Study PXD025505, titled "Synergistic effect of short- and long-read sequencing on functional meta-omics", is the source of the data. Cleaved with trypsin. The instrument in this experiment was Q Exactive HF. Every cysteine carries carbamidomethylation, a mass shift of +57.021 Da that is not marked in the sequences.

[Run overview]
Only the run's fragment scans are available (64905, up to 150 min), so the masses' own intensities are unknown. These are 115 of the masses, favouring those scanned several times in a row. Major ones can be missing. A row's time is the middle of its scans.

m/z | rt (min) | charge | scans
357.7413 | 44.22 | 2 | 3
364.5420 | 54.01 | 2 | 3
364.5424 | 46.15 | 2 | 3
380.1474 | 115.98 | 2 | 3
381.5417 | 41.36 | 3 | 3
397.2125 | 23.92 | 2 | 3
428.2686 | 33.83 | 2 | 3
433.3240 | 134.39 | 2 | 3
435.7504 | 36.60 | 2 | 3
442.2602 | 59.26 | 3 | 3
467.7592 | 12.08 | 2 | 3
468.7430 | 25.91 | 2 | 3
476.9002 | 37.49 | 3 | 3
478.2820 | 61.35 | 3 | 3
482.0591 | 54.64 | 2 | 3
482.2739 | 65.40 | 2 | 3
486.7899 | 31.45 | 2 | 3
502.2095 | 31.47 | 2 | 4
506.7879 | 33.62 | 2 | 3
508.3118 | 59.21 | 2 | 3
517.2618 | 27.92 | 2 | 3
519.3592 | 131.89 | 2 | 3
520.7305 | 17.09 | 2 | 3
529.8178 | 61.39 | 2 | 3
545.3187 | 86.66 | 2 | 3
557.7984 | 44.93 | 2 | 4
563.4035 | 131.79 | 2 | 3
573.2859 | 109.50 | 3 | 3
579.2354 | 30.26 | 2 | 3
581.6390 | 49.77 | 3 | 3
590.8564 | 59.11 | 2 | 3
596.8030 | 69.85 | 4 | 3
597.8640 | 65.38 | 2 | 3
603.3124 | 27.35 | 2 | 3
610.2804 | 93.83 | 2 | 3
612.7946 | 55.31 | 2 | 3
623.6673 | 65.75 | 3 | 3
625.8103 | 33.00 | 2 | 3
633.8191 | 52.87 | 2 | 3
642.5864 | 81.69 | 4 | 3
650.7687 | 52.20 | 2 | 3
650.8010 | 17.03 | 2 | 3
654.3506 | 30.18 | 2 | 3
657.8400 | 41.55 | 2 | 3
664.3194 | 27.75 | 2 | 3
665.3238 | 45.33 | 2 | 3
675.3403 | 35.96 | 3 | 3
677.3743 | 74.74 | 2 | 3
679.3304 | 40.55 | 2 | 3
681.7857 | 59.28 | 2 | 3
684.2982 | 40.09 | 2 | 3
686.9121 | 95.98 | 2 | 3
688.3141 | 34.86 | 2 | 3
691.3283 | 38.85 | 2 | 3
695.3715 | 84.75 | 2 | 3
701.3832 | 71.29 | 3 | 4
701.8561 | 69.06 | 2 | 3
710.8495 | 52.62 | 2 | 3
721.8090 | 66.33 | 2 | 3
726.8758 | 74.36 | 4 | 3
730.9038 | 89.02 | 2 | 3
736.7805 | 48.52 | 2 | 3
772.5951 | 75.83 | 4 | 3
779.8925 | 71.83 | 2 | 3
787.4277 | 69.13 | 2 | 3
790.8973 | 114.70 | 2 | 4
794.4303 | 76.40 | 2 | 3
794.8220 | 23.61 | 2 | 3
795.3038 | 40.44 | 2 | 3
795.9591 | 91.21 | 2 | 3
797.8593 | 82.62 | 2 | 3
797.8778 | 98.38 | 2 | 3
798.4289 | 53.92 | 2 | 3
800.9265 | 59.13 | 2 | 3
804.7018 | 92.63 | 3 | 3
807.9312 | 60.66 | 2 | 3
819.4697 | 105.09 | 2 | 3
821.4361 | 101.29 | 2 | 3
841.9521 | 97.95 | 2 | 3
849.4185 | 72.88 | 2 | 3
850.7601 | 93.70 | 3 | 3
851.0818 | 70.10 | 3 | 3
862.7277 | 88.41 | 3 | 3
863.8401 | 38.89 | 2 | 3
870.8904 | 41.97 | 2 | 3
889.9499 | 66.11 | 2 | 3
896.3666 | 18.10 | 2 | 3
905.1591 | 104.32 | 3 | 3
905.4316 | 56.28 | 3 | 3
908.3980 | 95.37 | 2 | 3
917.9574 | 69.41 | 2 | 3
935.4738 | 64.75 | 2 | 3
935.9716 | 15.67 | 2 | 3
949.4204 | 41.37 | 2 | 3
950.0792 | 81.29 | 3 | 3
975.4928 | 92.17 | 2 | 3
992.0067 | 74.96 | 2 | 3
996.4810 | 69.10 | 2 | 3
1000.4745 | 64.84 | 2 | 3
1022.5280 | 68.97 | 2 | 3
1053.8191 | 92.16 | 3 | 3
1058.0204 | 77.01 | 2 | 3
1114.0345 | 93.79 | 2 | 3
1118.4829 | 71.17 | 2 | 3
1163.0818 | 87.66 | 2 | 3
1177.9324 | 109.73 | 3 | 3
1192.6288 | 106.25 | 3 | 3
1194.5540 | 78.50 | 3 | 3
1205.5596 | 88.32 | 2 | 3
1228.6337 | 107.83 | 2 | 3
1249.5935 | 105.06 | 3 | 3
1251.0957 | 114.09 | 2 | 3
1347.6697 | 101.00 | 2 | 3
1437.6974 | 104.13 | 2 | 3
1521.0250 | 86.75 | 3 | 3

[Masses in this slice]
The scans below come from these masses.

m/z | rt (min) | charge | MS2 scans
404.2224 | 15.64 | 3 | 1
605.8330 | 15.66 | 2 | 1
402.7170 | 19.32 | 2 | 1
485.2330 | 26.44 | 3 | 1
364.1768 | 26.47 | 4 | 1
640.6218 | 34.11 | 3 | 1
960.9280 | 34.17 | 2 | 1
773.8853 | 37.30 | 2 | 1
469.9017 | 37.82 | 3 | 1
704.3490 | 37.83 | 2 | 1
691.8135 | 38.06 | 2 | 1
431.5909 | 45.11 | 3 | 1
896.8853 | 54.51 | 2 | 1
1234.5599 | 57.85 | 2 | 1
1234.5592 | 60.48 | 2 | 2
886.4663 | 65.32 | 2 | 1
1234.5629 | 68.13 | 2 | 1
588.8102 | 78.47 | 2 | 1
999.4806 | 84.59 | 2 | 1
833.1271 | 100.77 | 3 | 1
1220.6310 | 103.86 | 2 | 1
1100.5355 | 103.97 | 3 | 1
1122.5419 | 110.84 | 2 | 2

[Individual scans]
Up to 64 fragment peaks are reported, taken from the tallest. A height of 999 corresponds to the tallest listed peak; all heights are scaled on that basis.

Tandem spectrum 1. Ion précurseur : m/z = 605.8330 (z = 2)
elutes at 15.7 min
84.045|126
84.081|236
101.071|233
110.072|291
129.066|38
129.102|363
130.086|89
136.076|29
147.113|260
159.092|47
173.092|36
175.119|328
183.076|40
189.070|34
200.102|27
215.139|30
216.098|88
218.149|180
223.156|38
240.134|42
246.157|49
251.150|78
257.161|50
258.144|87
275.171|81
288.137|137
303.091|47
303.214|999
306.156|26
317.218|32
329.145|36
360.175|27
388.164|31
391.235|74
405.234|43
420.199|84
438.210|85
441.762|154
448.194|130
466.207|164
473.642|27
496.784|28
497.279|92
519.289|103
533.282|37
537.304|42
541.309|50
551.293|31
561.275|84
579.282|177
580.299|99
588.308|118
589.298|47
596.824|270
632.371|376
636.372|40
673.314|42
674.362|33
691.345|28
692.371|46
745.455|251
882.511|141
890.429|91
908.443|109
Candidate: EAQHLLTDKR
Probability: 99%
Next best: nothing close
Interpreted peaks: 175.119: y(1) | 303.214: y(2) | 519.289: y(4) | 632.371: y(5) | 745.455: y(6) | 882.511: y(7) | 441.762: y(7)^2 | 541.309: y(9)^2 | 329.145: b(3) | 466.207: b(4) | 579.282: b(5) | 692.371: b(6) | 908.443: b(8) | 496.784: y(8)-H2O^2 | 497.279: y(8)-NH3^2 | 183.076: b(2)-H2O | 448.194: b(4)-H2O | 561.275: b(5)-H2O | 674.362: b(6)-H2O | 890.429: b(8)-H2O | 173.092: a(2) | 438.210: a(4) | 551.293: a(5) | 596.824: prec-H2O^2 | 200.102: int. AQ | 215.139: int. LT | 223.156: int. HL-CO | 251.150: int. HL | 84.045: E-H2O immonium | 84.081: K-NH3 immonium | 101.071: Q immonium | 110.072: H immonium

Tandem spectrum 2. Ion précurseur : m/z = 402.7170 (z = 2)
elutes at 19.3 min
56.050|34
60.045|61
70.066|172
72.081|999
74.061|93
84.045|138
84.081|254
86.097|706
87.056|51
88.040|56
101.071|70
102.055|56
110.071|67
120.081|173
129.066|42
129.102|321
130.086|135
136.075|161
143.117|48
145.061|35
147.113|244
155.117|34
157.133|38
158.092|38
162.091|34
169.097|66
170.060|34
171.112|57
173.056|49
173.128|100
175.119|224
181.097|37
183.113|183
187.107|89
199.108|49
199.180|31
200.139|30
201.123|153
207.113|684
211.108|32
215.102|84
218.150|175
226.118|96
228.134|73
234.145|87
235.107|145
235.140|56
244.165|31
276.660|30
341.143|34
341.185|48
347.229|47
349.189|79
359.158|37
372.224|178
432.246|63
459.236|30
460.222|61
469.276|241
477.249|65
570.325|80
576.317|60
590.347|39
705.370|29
Candidate: EVVQMAK
Probability: 90%
Next best: SFTPPQK (5%)
The evidence is split between these peptides.
Interpreted peaks, assuming the first: 147.113: y(1) | 218.150: y(2) | 349.189: y(3) | 477.249: y(4) | 576.317: y(5) | 129.102: y(1)-H2O | 130.086: y(1)-NH3 | 200.139: y(2)-H2O | 459.236: y(4)-H2O | 460.222: y(4)-NH3 | 211.108: b(2)-H2O | 102.055: a(1) | 201.123: a(2) | 72.081: V immonium | 84.045: E-H2O immonium | 84.081: K-NH3 immonium | 101.071: Q immonium

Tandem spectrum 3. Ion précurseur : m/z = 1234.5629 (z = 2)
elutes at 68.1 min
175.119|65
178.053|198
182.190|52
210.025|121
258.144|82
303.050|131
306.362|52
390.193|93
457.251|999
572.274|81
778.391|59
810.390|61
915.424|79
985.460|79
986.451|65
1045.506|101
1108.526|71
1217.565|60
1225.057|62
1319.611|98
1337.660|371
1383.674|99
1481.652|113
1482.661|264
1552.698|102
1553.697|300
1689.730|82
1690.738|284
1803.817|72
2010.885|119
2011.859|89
Candidate: SGIM(ox)CTIHAYTGDQMTLDGPQR
Probability: 90%
Next best: nothing close
Interpreted peaks: 175.119: y(1) | 457.251: y(4) | 572.274: y(5) | 1045.506: y(9) | 1217.565: y(11) | 1481.652: y(13) | 1552.698: y(14) | 258.144: b(3) | 2011.859: b(18)

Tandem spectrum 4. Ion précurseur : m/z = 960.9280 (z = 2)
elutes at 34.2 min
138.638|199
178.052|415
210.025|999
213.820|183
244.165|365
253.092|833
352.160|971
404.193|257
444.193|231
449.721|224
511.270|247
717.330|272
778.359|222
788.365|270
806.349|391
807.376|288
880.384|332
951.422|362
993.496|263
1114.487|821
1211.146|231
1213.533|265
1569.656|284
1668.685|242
Candidate: HDVMSHVYAYGQQCPK via the M+1 peak
Probability: 99%
Next best: nothing close
Interpreted peaks: 244.165: y(2) | 404.193: y(3) | 717.330: y(6) | 880.384: y(7) | 951.422: y(8) | 1114.487: y(9) | 1213.533: y(10) | 253.092: b(2) | 352.160: b(3) | 806.349: b(7) | 788.365: b(7)-H2O | 778.359: a(7)

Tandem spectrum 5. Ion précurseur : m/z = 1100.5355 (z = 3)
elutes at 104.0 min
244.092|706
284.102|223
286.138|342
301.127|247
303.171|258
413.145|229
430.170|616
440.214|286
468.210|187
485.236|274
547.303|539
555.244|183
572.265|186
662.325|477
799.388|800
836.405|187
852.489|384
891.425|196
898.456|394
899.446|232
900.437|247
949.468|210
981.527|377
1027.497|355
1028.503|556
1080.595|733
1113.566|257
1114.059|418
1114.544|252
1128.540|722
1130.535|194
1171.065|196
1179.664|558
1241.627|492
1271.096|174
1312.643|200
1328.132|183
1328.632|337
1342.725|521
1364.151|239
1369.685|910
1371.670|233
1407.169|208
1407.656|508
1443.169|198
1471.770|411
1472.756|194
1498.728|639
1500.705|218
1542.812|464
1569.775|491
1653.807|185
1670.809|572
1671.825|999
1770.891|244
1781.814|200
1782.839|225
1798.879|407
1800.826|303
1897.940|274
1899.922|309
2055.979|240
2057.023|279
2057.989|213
Candidate: GLDKASSNAEDGVSAVQTAEGALTEVHS(fo)MLQR
Probability: 90%
Next best: nothing close
Interpreted peaks: 547.303: y(4) | 662.325: y(5) | 799.388: y(6) | 898.456: y(7) | 1027.497: y(8) | 1128.540: y(9) | 1241.627: y(10) | 1312.643: y(11) | 1369.685: y(12) | 1498.728: y(13) | 1569.775: y(14) | 1670.809: y(15) | 1798.879: y(16) | 1897.940: y(17) | 949.468: y(17)^2 | 2055.979: y(19) | 1028.503: y(19)^2 | 286.138: b(3) | 1653.807: y(15)-NH3 | 1781.814: y(16)-NH3 | 891.425: y(16)-NH3^2 | 1671.825: y(15) isotope

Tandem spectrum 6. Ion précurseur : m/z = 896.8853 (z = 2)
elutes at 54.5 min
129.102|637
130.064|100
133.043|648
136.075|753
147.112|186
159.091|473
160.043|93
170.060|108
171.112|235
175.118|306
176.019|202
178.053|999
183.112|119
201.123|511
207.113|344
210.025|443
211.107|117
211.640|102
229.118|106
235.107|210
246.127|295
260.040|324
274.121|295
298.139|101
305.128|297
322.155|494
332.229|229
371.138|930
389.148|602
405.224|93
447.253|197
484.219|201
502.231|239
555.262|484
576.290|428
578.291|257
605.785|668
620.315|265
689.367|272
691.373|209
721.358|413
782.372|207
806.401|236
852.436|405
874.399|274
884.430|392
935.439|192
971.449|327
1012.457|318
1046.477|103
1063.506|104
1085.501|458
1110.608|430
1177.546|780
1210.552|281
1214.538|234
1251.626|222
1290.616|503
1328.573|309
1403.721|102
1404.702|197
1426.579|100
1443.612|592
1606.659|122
Candidate: WYDNENSYTSQMVR
Probability: 99%
Next best: nothing close
Interpreted peaks: 175.118: y(1) | 405.224: y(3) | 620.315: y(5) | 721.358: y(6) | 884.430: y(7) | 971.449: y(8) | 1085.501: y(9) | 1214.538: y(10) | 1328.573: y(11) | 1443.612: y(12) | 1606.659: y(13) | 1426.579: y(12)-NH3 | 322.155: a(2) | 136.075: Y immonium | 159.091: W immonium

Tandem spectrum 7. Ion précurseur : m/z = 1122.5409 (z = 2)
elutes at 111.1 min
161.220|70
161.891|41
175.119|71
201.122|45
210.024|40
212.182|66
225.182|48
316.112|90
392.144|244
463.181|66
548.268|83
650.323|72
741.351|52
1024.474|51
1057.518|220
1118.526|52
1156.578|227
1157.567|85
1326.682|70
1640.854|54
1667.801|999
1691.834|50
Candidate: no reliable match

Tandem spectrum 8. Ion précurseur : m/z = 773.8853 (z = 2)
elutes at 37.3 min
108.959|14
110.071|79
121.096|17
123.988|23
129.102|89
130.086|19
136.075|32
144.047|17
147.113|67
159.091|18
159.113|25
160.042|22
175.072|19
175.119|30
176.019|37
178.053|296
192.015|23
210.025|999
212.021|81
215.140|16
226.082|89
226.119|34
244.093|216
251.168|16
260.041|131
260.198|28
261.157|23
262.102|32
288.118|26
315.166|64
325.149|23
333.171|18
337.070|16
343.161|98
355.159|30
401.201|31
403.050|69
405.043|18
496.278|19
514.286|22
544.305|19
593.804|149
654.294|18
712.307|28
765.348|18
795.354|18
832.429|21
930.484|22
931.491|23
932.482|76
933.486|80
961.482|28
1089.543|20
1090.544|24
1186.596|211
Candidate: SSSVPQEEVETINK
Probability: 99%
Next best: nothing close
Interpreted peaks: 147.113: y(1) | 261.157: y(2) | 832.429: y(7) | 961.482: y(8) | 1089.543: y(9) | 1186.596: y(10) | 593.804: y(10)^2 | 175.072: b(2) | 262.102: b(3) | 129.102: y(1)-H2O | 130.086: y(1)-NH3 | 244.093: b(3)-H2O | 343.161: b(4)-H2O | 355.159: int. PQE | 1090.544: y(9) isotope

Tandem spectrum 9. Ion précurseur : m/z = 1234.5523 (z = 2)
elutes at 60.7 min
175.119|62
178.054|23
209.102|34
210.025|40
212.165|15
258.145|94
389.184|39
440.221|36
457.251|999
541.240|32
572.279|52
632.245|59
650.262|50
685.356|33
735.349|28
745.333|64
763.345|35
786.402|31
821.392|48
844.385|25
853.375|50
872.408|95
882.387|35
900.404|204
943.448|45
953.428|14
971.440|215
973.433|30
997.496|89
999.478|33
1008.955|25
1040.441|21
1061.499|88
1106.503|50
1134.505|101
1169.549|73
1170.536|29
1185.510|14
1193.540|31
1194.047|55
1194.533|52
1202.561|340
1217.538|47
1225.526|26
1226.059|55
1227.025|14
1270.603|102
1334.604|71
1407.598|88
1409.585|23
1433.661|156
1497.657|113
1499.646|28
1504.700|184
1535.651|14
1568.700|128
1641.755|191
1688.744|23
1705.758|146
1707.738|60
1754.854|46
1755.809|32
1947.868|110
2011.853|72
The same precursor as scan 3, but 7 min earlier. A modification may sit on another residue here, which would move the fragments between the two sites. The peaks in common include scan 3's b(3), b(18), y(1), y(4) and y(5).
Candidate: SGIMCTIHAYTGDQM(ox)TLDGPQR
Probability: 99%
Next best: nothing close
Interpreted peaks: 175.119: y(1) | 457.251: y(4) | 572.279: y(5) | 685.356: y(6) | 786.402: y(7) | 1061.499: y(9) | 1334.604: y(12) | 1497.657: y(13) | 1568.700: y(14) | 1705.758: y(15) | 853.375: y(15)^2 | 258.145: b(3) | 389.184: b(4) | 650.262: b(6) | 763.345: b(7) | 900.404: b(8) | 971.440: b(9) | 1134.505: b(10) | 1407.598: b(13) | 1535.651: b(14) | 2011.853: b(18) | 440.221: y(4)-NH3 | 1169.549: y(11)-CH4SO | 1270.603: y(12)-CH4SO | 1433.661: y(13)-CH4SO | 1504.700: y(14)-CH4SO | 1641.755: y(15)-CH4SO | 1688.744: y(15)-NH3 | 844.385: y(15)-H2O^2 | 632.245: b(6)-H2O | 745.333: b(7)-H2O | 882.387: b(8)-H2O | 953.428: b(9)-H2O | 1217.538: b(11)-H2O | 735.349: a(7) | 872.408: a(8) | 943.448: a(9) | 1106.503: a(10) | 209.102: int. HA

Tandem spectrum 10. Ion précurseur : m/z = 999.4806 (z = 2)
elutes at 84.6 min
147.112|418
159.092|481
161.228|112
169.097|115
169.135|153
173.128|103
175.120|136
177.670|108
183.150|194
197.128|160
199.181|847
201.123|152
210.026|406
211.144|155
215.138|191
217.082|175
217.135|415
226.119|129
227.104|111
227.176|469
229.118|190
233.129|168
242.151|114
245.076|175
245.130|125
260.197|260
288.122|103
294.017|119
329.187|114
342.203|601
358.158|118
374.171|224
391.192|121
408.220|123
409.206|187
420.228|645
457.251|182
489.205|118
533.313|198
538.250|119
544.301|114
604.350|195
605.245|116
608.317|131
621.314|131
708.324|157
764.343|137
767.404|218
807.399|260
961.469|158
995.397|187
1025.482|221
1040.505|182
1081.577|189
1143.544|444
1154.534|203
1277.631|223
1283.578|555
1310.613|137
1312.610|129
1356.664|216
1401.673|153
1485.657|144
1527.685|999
Candidate: ILDEPFEEEEYAICLK
Probability: 90%
Next best: nothing close
Interpreted peaks: 147.112: y(1) | 260.197: y(2) | 420.228: y(3) | 533.313: y(4) | 604.350: y(5) | 767.404: y(6) | 1025.482: y(8) | 1154.534: y(9) | 1283.578: y(10) | 1527.685: y(12) | 764.343: y(12)^2 | 227.176: b(2) | 342.203: b(3) | 199.181: a(2) | 201.123: int. LD-CO | 217.082: int. DE-CO | 217.135: int. PF-CO | 227.104: int. EP | 229.118: int. LD | 245.076: int. DE | 245.130: int. PF | 358.158: int. LDE | 374.171: int. EPF

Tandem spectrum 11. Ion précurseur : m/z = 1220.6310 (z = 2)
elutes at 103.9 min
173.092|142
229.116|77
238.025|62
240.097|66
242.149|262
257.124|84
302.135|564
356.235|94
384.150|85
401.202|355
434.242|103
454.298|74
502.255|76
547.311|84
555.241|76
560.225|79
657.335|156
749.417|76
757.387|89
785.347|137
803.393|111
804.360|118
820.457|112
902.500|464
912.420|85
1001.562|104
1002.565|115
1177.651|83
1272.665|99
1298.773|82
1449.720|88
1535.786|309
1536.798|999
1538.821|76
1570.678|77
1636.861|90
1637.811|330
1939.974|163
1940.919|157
Candidate: TAEVVGNMTPDFLGSVATTLTWK via the M+2 peak
Probability: 65%
Next best: TAEVVGN(deam)MTPDFLGSVATTLTWK via the M+1 peak (25%)
The extra dalton could be deamidation or an isotope peak.
Interpreted peaks, assuming the first: 434.242: y(3) | 749.417: y(6) | 820.457: y(7) | 1636.861: y(15) | 173.092: b(2) | 302.135: b(3) | 401.202: b(4) | 902.500: y(8)-NH3 | 785.347: b(8)-NH3

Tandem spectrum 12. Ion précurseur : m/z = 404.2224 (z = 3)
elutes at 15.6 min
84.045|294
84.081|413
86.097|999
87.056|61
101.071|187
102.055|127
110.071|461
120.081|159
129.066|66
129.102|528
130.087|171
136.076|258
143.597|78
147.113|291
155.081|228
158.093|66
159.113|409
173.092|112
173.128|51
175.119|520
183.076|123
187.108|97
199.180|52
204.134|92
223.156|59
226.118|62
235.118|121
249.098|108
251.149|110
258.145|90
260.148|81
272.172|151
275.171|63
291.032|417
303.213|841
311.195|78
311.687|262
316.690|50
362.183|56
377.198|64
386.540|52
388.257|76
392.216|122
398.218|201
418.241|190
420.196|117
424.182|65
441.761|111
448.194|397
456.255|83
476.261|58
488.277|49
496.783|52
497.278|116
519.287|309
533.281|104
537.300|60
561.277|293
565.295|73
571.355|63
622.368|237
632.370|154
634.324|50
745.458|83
The same neutral mass as scan 1, in a different charge state and at about the same time. The peaks in common include that scan's y(1), y(2), y(4), y(5), y(6) and y(7)^2.
Candidate: EAQHLLTDKR
Probability: 99%
Next best: nothing close
Interpreted peaks: 175.119: y(1) | 303.213: y(2) | 418.241: y(3) | 519.287: y(4) | 260.148: y(4)^2 | 632.370: y(5) | 316.690: y(5)^2 | 745.458: y(6) | 441.761: y(7)^2 | 158.093: y(1)-NH3 | 143.597: y(2)-NH3^2 | 496.783: y(8)-H2O^2 | 497.278: y(8)-NH3^2 | 183.076: b(2)-H2O | 448.194: b(4)-H2O | 561.277: b(5)-H2O | 102.055: a(1) | 173.092: a(2) | 398.218: prec-H2O^3 | 223.156: int. HL-CO | 251.149: int. HL | 84.045: E-H2O immonium | 84.081: K-NH3 immonium | 86.097: L/I immonium | 101.071: Q immonium | 110.071: H immonium

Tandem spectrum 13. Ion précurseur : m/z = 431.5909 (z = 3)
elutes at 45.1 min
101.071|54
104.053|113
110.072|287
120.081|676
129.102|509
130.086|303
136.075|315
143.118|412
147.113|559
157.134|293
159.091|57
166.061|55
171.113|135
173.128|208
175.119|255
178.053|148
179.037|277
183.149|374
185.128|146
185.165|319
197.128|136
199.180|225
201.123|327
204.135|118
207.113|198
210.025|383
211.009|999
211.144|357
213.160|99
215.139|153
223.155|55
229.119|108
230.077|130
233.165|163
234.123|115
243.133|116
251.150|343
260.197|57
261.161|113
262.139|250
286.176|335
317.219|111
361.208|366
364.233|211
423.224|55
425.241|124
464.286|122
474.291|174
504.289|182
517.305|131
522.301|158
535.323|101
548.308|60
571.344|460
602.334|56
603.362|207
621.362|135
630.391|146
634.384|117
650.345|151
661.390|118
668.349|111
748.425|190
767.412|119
Candidate: IHLASVTPIVDK
Probability: 99%
Next best: nothing close
Interpreted peaks: 147.113: y(1) | 262.139: y(2) | 361.208: y(3) | 474.291: y(4) | 571.344: y(5) | 286.176: y(5)^2 | 251.150: b(2) | 364.233: b(3) | 522.301: b(5) | 129.102: y(1)-H2O | 130.086: y(1)-NH3 | 504.289: b(5)-H2O | 603.362: b(6)-H2O | 223.155: a(2) | 425.241: int. PIVD | 110.072: H immonium

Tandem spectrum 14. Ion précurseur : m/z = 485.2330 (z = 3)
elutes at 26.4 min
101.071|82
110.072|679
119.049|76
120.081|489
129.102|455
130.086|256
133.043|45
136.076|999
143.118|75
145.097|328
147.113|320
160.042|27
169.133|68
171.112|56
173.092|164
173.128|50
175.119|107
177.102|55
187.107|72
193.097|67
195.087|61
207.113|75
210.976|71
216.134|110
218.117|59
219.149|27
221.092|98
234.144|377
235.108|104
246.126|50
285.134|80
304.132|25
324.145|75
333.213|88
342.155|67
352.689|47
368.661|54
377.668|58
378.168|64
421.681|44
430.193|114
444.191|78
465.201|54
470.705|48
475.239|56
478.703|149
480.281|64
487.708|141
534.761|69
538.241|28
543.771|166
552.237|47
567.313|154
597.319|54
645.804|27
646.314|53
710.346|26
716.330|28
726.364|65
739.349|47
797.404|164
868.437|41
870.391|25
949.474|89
Candidate: YGFHGTSHSFVSK
Probability: 99%
Next best: nothing close
Interpreted peaks: 147.113: y(1) | 234.144: y(2) | 333.213: y(3) | 480.281: y(4) | 567.313: y(5) | 352.689: y(6)^2 | 949.474: y(9) | 475.239: y(9)^2 | 543.771: y(10)^2 | 221.092: b(2) | 444.191: b(8)^2 | 487.708: b(9)^2 | 129.102: y(1)-H2O | 130.086: y(1)-NH3 | 216.134: y(2)-H2O | 534.761: y(10)-H2O^2 | 478.703: b(9)-H2O^2 | 552.237: b(10)-H2O^2 | 193.097: a(2) | 187.107: int. VS | 195.087: int. HG | 207.113: int. SF-CO | 235.108: int. SF | 285.134: int. FH | 342.155: int. GFH | 110.072: H immonium | 120.081: F immonium | 136.076: Y immonium

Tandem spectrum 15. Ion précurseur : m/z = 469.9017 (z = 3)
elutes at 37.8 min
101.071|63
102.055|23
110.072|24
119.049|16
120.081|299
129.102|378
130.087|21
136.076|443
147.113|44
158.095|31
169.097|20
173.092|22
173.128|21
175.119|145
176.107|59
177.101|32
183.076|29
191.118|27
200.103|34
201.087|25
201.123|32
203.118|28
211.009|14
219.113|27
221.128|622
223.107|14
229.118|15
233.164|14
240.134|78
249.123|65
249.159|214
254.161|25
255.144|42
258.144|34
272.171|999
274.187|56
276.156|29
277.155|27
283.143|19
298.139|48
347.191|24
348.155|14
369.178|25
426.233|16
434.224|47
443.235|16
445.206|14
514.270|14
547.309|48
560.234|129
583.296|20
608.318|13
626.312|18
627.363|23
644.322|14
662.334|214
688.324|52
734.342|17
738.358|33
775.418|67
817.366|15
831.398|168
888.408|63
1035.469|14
Candidate: TFAEKPAEFDPR
Probability: 90%
Next best: nothing close
Interpreted peaks: 175.119: y(1) | 272.171: y(2) | 734.342: y(6) | 831.398: y(7) | 249.123: b(2) | 254.161: y(2)-H2O | 255.144: y(2)-NH3 | 221.128: a(2) | 169.097: int. PA | 173.092: int. AE-CO | 183.076: int. AE-H2O | 191.118: int. FA-CO | 201.087: int. AE | 219.113: int. FA | 240.134: int. EK-H2O | 258.144: int. EK | 298.139: int. PAE | 348.155: int. FAE | 426.233: int. AEKP | 445.206: int. PAEF | 560.234: int. PAEFD | 102.055: E immonium | 120.081: F immonium

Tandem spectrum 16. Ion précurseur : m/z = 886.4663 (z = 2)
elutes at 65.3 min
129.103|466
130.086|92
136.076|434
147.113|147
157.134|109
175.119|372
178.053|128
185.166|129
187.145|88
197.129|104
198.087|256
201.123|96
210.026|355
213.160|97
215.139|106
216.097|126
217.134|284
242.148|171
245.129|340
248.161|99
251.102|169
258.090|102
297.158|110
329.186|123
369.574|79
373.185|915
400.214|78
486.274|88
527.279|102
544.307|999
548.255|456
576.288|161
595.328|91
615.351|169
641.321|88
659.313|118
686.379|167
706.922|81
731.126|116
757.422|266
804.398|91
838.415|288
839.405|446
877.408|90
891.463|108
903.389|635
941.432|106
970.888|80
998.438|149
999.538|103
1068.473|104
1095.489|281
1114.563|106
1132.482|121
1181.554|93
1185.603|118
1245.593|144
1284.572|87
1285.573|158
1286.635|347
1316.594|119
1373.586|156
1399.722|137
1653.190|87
Candidate: PFQLTADELAAAPAQTK
Probability: 99%
Next best: nothing close
Interpreted peaks: 147.113: y(1) | 248.161: y(2) | 544.307: y(5) | 615.351: y(6) | 686.379: y(7) | 757.422: y(8) | 999.538: y(10) | 1114.563: y(11) | 1185.603: y(12) | 1286.635: y(13) | 1399.722: y(14) | 245.129: b(2) | 373.185: b(3) | 486.274: b(4) | 129.103: y(1)-H2O | 130.086: y(1)-NH3 | 527.279: y(5)-NH3 | 641.321: b(6)-NH3 | 217.134: a(2)

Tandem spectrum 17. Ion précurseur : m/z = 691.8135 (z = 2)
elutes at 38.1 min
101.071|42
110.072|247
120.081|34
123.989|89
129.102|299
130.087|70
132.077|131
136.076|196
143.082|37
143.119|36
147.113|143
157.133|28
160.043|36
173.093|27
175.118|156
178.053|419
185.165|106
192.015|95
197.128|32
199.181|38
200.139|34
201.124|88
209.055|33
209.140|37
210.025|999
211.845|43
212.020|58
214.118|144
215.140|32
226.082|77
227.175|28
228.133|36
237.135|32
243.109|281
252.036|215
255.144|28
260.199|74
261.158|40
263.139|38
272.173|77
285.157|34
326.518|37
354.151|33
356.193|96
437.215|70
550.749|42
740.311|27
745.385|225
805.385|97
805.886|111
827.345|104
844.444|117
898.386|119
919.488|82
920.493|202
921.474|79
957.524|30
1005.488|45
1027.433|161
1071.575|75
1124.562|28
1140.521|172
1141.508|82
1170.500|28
Candidate: NQIEASTSDFDR
Probability: 99%
Next best: nothing close
Interpreted peaks: 175.118: y(1) | 437.215: y(3) | 740.311: y(6) | 827.345: y(7) | 898.386: y(8) | 1027.433: y(9) | 1140.521: y(10) | 243.109: b(2) | 356.193: b(3) | 226.082: b(2)-NH3 | 101.071: Q immonium | 120.081: F immonium

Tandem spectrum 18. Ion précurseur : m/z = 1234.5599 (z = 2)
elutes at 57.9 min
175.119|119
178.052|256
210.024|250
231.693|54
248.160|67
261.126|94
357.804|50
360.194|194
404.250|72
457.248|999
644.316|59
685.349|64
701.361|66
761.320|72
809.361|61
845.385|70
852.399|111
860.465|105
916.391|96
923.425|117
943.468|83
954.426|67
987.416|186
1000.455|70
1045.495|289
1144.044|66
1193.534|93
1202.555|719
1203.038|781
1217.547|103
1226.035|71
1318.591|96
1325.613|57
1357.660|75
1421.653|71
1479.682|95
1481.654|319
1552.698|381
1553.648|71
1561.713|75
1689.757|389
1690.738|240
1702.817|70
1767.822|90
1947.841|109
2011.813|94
Same precursor as scan 3, but 10 min earlier. Shared peaks include scan 3's y(1), y(4), y(9), y(11), y(13) and y(14).
Candidate: SGIM(ox)CTIHAYTGDQMTLDGPQR
Probability: 90%
Next best: nothing close
Interpreted peaks: 175.119: y(1) | 457.248: y(4) | 685.349: y(6) | 1045.495: y(9) | 1217.547: y(11) | 1318.591: y(12) | 1481.654: y(13) | 1552.698: y(14) | 1689.757: y(15) | 845.385: y(15)^2 | 916.391: b(8) | 987.416: b(9) | 2011.813: b(18) | 761.320: b(7)-H2O | 852.399: b(8)-CH4SO | 1947.841: b(18)-CH4SO | 1226.035: prec-NH3^2

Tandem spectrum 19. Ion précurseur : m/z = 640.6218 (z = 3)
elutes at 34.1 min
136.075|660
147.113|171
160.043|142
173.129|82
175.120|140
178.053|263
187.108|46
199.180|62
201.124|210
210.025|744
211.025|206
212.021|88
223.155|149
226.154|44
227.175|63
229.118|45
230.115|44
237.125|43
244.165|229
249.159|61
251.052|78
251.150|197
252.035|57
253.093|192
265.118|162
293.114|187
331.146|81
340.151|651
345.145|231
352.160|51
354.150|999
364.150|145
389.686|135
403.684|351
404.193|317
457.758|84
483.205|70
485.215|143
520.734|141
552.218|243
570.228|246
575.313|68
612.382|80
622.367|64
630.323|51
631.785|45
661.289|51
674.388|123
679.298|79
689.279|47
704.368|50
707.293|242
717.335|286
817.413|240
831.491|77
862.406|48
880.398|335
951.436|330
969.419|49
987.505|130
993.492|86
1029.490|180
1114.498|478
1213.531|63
Candidate: HDVMSHVYAYGQQCPK
Probability: 99%
Next best: nothing close
Interpreted peaks: 147.113: y(1) | 244.165: y(2) | 404.193: y(3) | 717.335: y(6) | 880.398: y(7) | 951.436: y(8) | 1114.498: y(9) | 253.093: b(2) | 352.160: b(3) | 483.205: b(4) | 570.228: b(5) | 707.293: b(6) | 354.150: b(6)^2 | 403.684: b(7)^2 | 969.419: b(8) | 485.215: b(8)^2 | 520.734: b(9)^2 | 226.154: y(2)-H2O | 552.218: b(5)-H2O | 689.279: b(6)-H2O | 345.145: b(6)-H2O^2 | 679.298: a(6) | 136.075: Y immonium

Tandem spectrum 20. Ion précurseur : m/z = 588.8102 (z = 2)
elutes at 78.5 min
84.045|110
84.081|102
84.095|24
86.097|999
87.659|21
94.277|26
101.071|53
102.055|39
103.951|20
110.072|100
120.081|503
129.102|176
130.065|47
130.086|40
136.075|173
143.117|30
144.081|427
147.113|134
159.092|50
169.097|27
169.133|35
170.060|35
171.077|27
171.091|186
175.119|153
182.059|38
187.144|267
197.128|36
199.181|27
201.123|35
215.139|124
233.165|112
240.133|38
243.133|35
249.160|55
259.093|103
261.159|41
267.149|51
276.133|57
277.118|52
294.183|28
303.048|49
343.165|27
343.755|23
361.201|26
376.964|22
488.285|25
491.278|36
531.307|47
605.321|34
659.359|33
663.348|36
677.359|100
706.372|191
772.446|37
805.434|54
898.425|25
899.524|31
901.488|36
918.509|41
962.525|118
Candidate: AGFELQLGWR
Probability: 65%
Next best: nothing close
Interpreted peaks: 175.119: y(1) | 361.201: y(2) | 531.307: y(4) | 659.359: y(5) | 772.446: y(6) | 901.488: y(7) | 276.133: b(3) | 101.071: a(2) | 84.045: E-H2O immonium | 86.097: L/I immonium | 102.055: E immonium | 120.081: F immonium | 159.092: W immonium

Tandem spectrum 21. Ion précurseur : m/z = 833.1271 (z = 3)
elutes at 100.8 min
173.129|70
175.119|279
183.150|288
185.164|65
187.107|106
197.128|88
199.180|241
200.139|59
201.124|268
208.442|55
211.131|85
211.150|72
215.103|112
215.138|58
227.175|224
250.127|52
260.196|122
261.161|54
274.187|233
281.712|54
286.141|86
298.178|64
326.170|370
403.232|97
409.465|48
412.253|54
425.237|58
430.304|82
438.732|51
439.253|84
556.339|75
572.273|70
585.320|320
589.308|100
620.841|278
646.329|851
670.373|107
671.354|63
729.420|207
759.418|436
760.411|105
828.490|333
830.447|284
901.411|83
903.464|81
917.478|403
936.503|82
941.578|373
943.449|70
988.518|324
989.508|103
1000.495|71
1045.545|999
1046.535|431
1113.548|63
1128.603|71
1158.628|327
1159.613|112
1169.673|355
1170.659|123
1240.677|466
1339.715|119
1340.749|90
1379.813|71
Candidate: LLISELKDADAAVLGASALGWEVR
Probability: 99%
Next best: nothing close
Interpreted peaks: 175.119: y(1) | 274.187: y(2) | 403.232: y(3) | 589.308: y(4) | 646.329: y(5) | 759.418: y(6) | 830.447: y(7) | 917.478: y(8) | 988.518: y(9) | 1045.545: y(10) | 1158.628: y(11) | 227.175: b(2) | 556.339: b(5) | 585.320: b(11)^2 | 1240.677: b(12) | 620.841: b(12)^2 | 670.373: b(13)^2 | 572.273: y(4)-NH3 | 199.180: a(2) | 173.129: int. IS-CO | 201.124: int. IS

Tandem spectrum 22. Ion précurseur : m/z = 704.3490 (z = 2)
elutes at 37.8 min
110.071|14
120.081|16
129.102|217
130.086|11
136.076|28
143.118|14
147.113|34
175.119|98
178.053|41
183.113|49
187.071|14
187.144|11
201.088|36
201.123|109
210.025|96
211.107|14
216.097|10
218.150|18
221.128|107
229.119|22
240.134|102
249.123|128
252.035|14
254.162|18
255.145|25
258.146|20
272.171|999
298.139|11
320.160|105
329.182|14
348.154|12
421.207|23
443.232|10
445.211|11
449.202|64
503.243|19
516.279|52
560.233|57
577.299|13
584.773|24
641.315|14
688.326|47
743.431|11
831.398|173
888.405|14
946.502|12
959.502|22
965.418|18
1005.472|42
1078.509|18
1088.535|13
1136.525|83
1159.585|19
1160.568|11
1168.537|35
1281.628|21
The same neutral mass as scan 15, in a different charge state and at about the same time. Shared peaks include scan 15's b(2), y(1), y(2) and y(7).
Candidate: TFAEKPAEFDPR
Probability: 99%
Next best: nothing close
Interpreted peaks: 175.119: y(1) | 272.171: y(2) | 831.398: y(7) | 959.502: y(8) | 1088.535: y(9) | 249.123: b(2) | 320.160: b(3) | 449.202: b(4) | 577.299: b(5) | 1136.525: b(10) | 254.162: y(2)-H2O | 255.145: y(2)-NH3 | 221.128: a(2) | 421.207: a(4) | 201.088: int. AE | 240.134: int. EK-H2O | 258.146: int. EK | 298.139: int. PAE | 329.182: int. AEK | 348.154: int. FAE | 445.211: int. PAEF | 560.233: int. PAEFD | 120.081: F immonium

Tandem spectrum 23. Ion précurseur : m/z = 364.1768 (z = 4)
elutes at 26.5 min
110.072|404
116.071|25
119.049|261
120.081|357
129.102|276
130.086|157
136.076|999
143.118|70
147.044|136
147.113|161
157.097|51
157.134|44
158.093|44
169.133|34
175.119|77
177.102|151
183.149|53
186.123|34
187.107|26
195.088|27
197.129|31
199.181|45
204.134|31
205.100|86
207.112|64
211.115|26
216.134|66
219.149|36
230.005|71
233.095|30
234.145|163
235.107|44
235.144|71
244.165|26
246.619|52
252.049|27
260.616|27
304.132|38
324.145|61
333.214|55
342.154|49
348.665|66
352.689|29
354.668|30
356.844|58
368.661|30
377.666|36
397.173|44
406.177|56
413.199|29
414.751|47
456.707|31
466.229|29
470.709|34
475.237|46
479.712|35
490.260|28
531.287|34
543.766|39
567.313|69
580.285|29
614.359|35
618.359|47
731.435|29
The same neutral mass as scan 14, in a different charge state and at about the same time. Shared peaks include that scan's y(1), y(2), y(3), y(5), y(6)^2, y(9)^2 and y(10)^2.
Candidate: YGFHGTSHSFVSK
Probability: 99%
Next best: nothing close
Interpreted peaks: 147.113: y(1) | 234.145: y(2) | 333.214: y(3) | 567.313: y(5) | 352.689: y(6)^2 | 475.237: y(9)^2 | 543.766: y(10)^2 | 129.102: y(1)-H2O | 130.086: y(1)-NH3 | 216.134: y(2)-H2O | 187.107: int. VS | 195.088: int. HG | 207.112: int. SF-CO | 235.107: int. SF | 342.154: int. GFH | 110.072: H immonium | 120.081: F immonium | 136.076: Y immonium

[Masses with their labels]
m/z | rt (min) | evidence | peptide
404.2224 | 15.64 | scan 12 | EAQHLLTDKR
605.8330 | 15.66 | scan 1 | EAQHLLTDKR
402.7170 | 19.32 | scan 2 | EVVQMAK
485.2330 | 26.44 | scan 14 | YGFHGTSHSFVSK
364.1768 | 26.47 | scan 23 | YGFHGTSHSFVSK
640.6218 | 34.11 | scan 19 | HDVMSHVYAYGQQCPK
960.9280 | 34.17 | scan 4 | HDVMSHVYAYGQQCPK via the M+1 peak
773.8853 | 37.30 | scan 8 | SSSVPQEEVETINK
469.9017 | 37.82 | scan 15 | TFAEKPAEFDPR
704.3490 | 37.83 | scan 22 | TFAEKPAEFDPR
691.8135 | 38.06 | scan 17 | NQIEASTSDFDR
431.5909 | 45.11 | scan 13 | IHLASVTPIVDK
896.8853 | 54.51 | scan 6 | WYDNENSYTSQMVR
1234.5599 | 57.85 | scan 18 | SGIM(ox)CTIHAYTGDQMTLDGPQR
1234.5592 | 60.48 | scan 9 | SGIMCTIHAYTGDQM(ox)TLDGPQR
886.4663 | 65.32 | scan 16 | PFQLTADELAAAPAQTK
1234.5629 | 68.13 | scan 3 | SGIM(ox)CTIHAYTGDQMTLDGPQR
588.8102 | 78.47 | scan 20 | AGFELQLGWR (uncertain)
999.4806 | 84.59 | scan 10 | ILDEPFEEEEYAICLK
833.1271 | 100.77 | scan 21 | LLISELKDADAAVLGASALGWEVR
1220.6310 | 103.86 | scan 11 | TAEVVGNMTPDFLGSVATTLTWK via the M+2 peak (uncertain)
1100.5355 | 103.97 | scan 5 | GLDKASSNAEDGVSAVQTAEGALTEVHS(fo)MLQR
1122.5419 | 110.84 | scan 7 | unassigned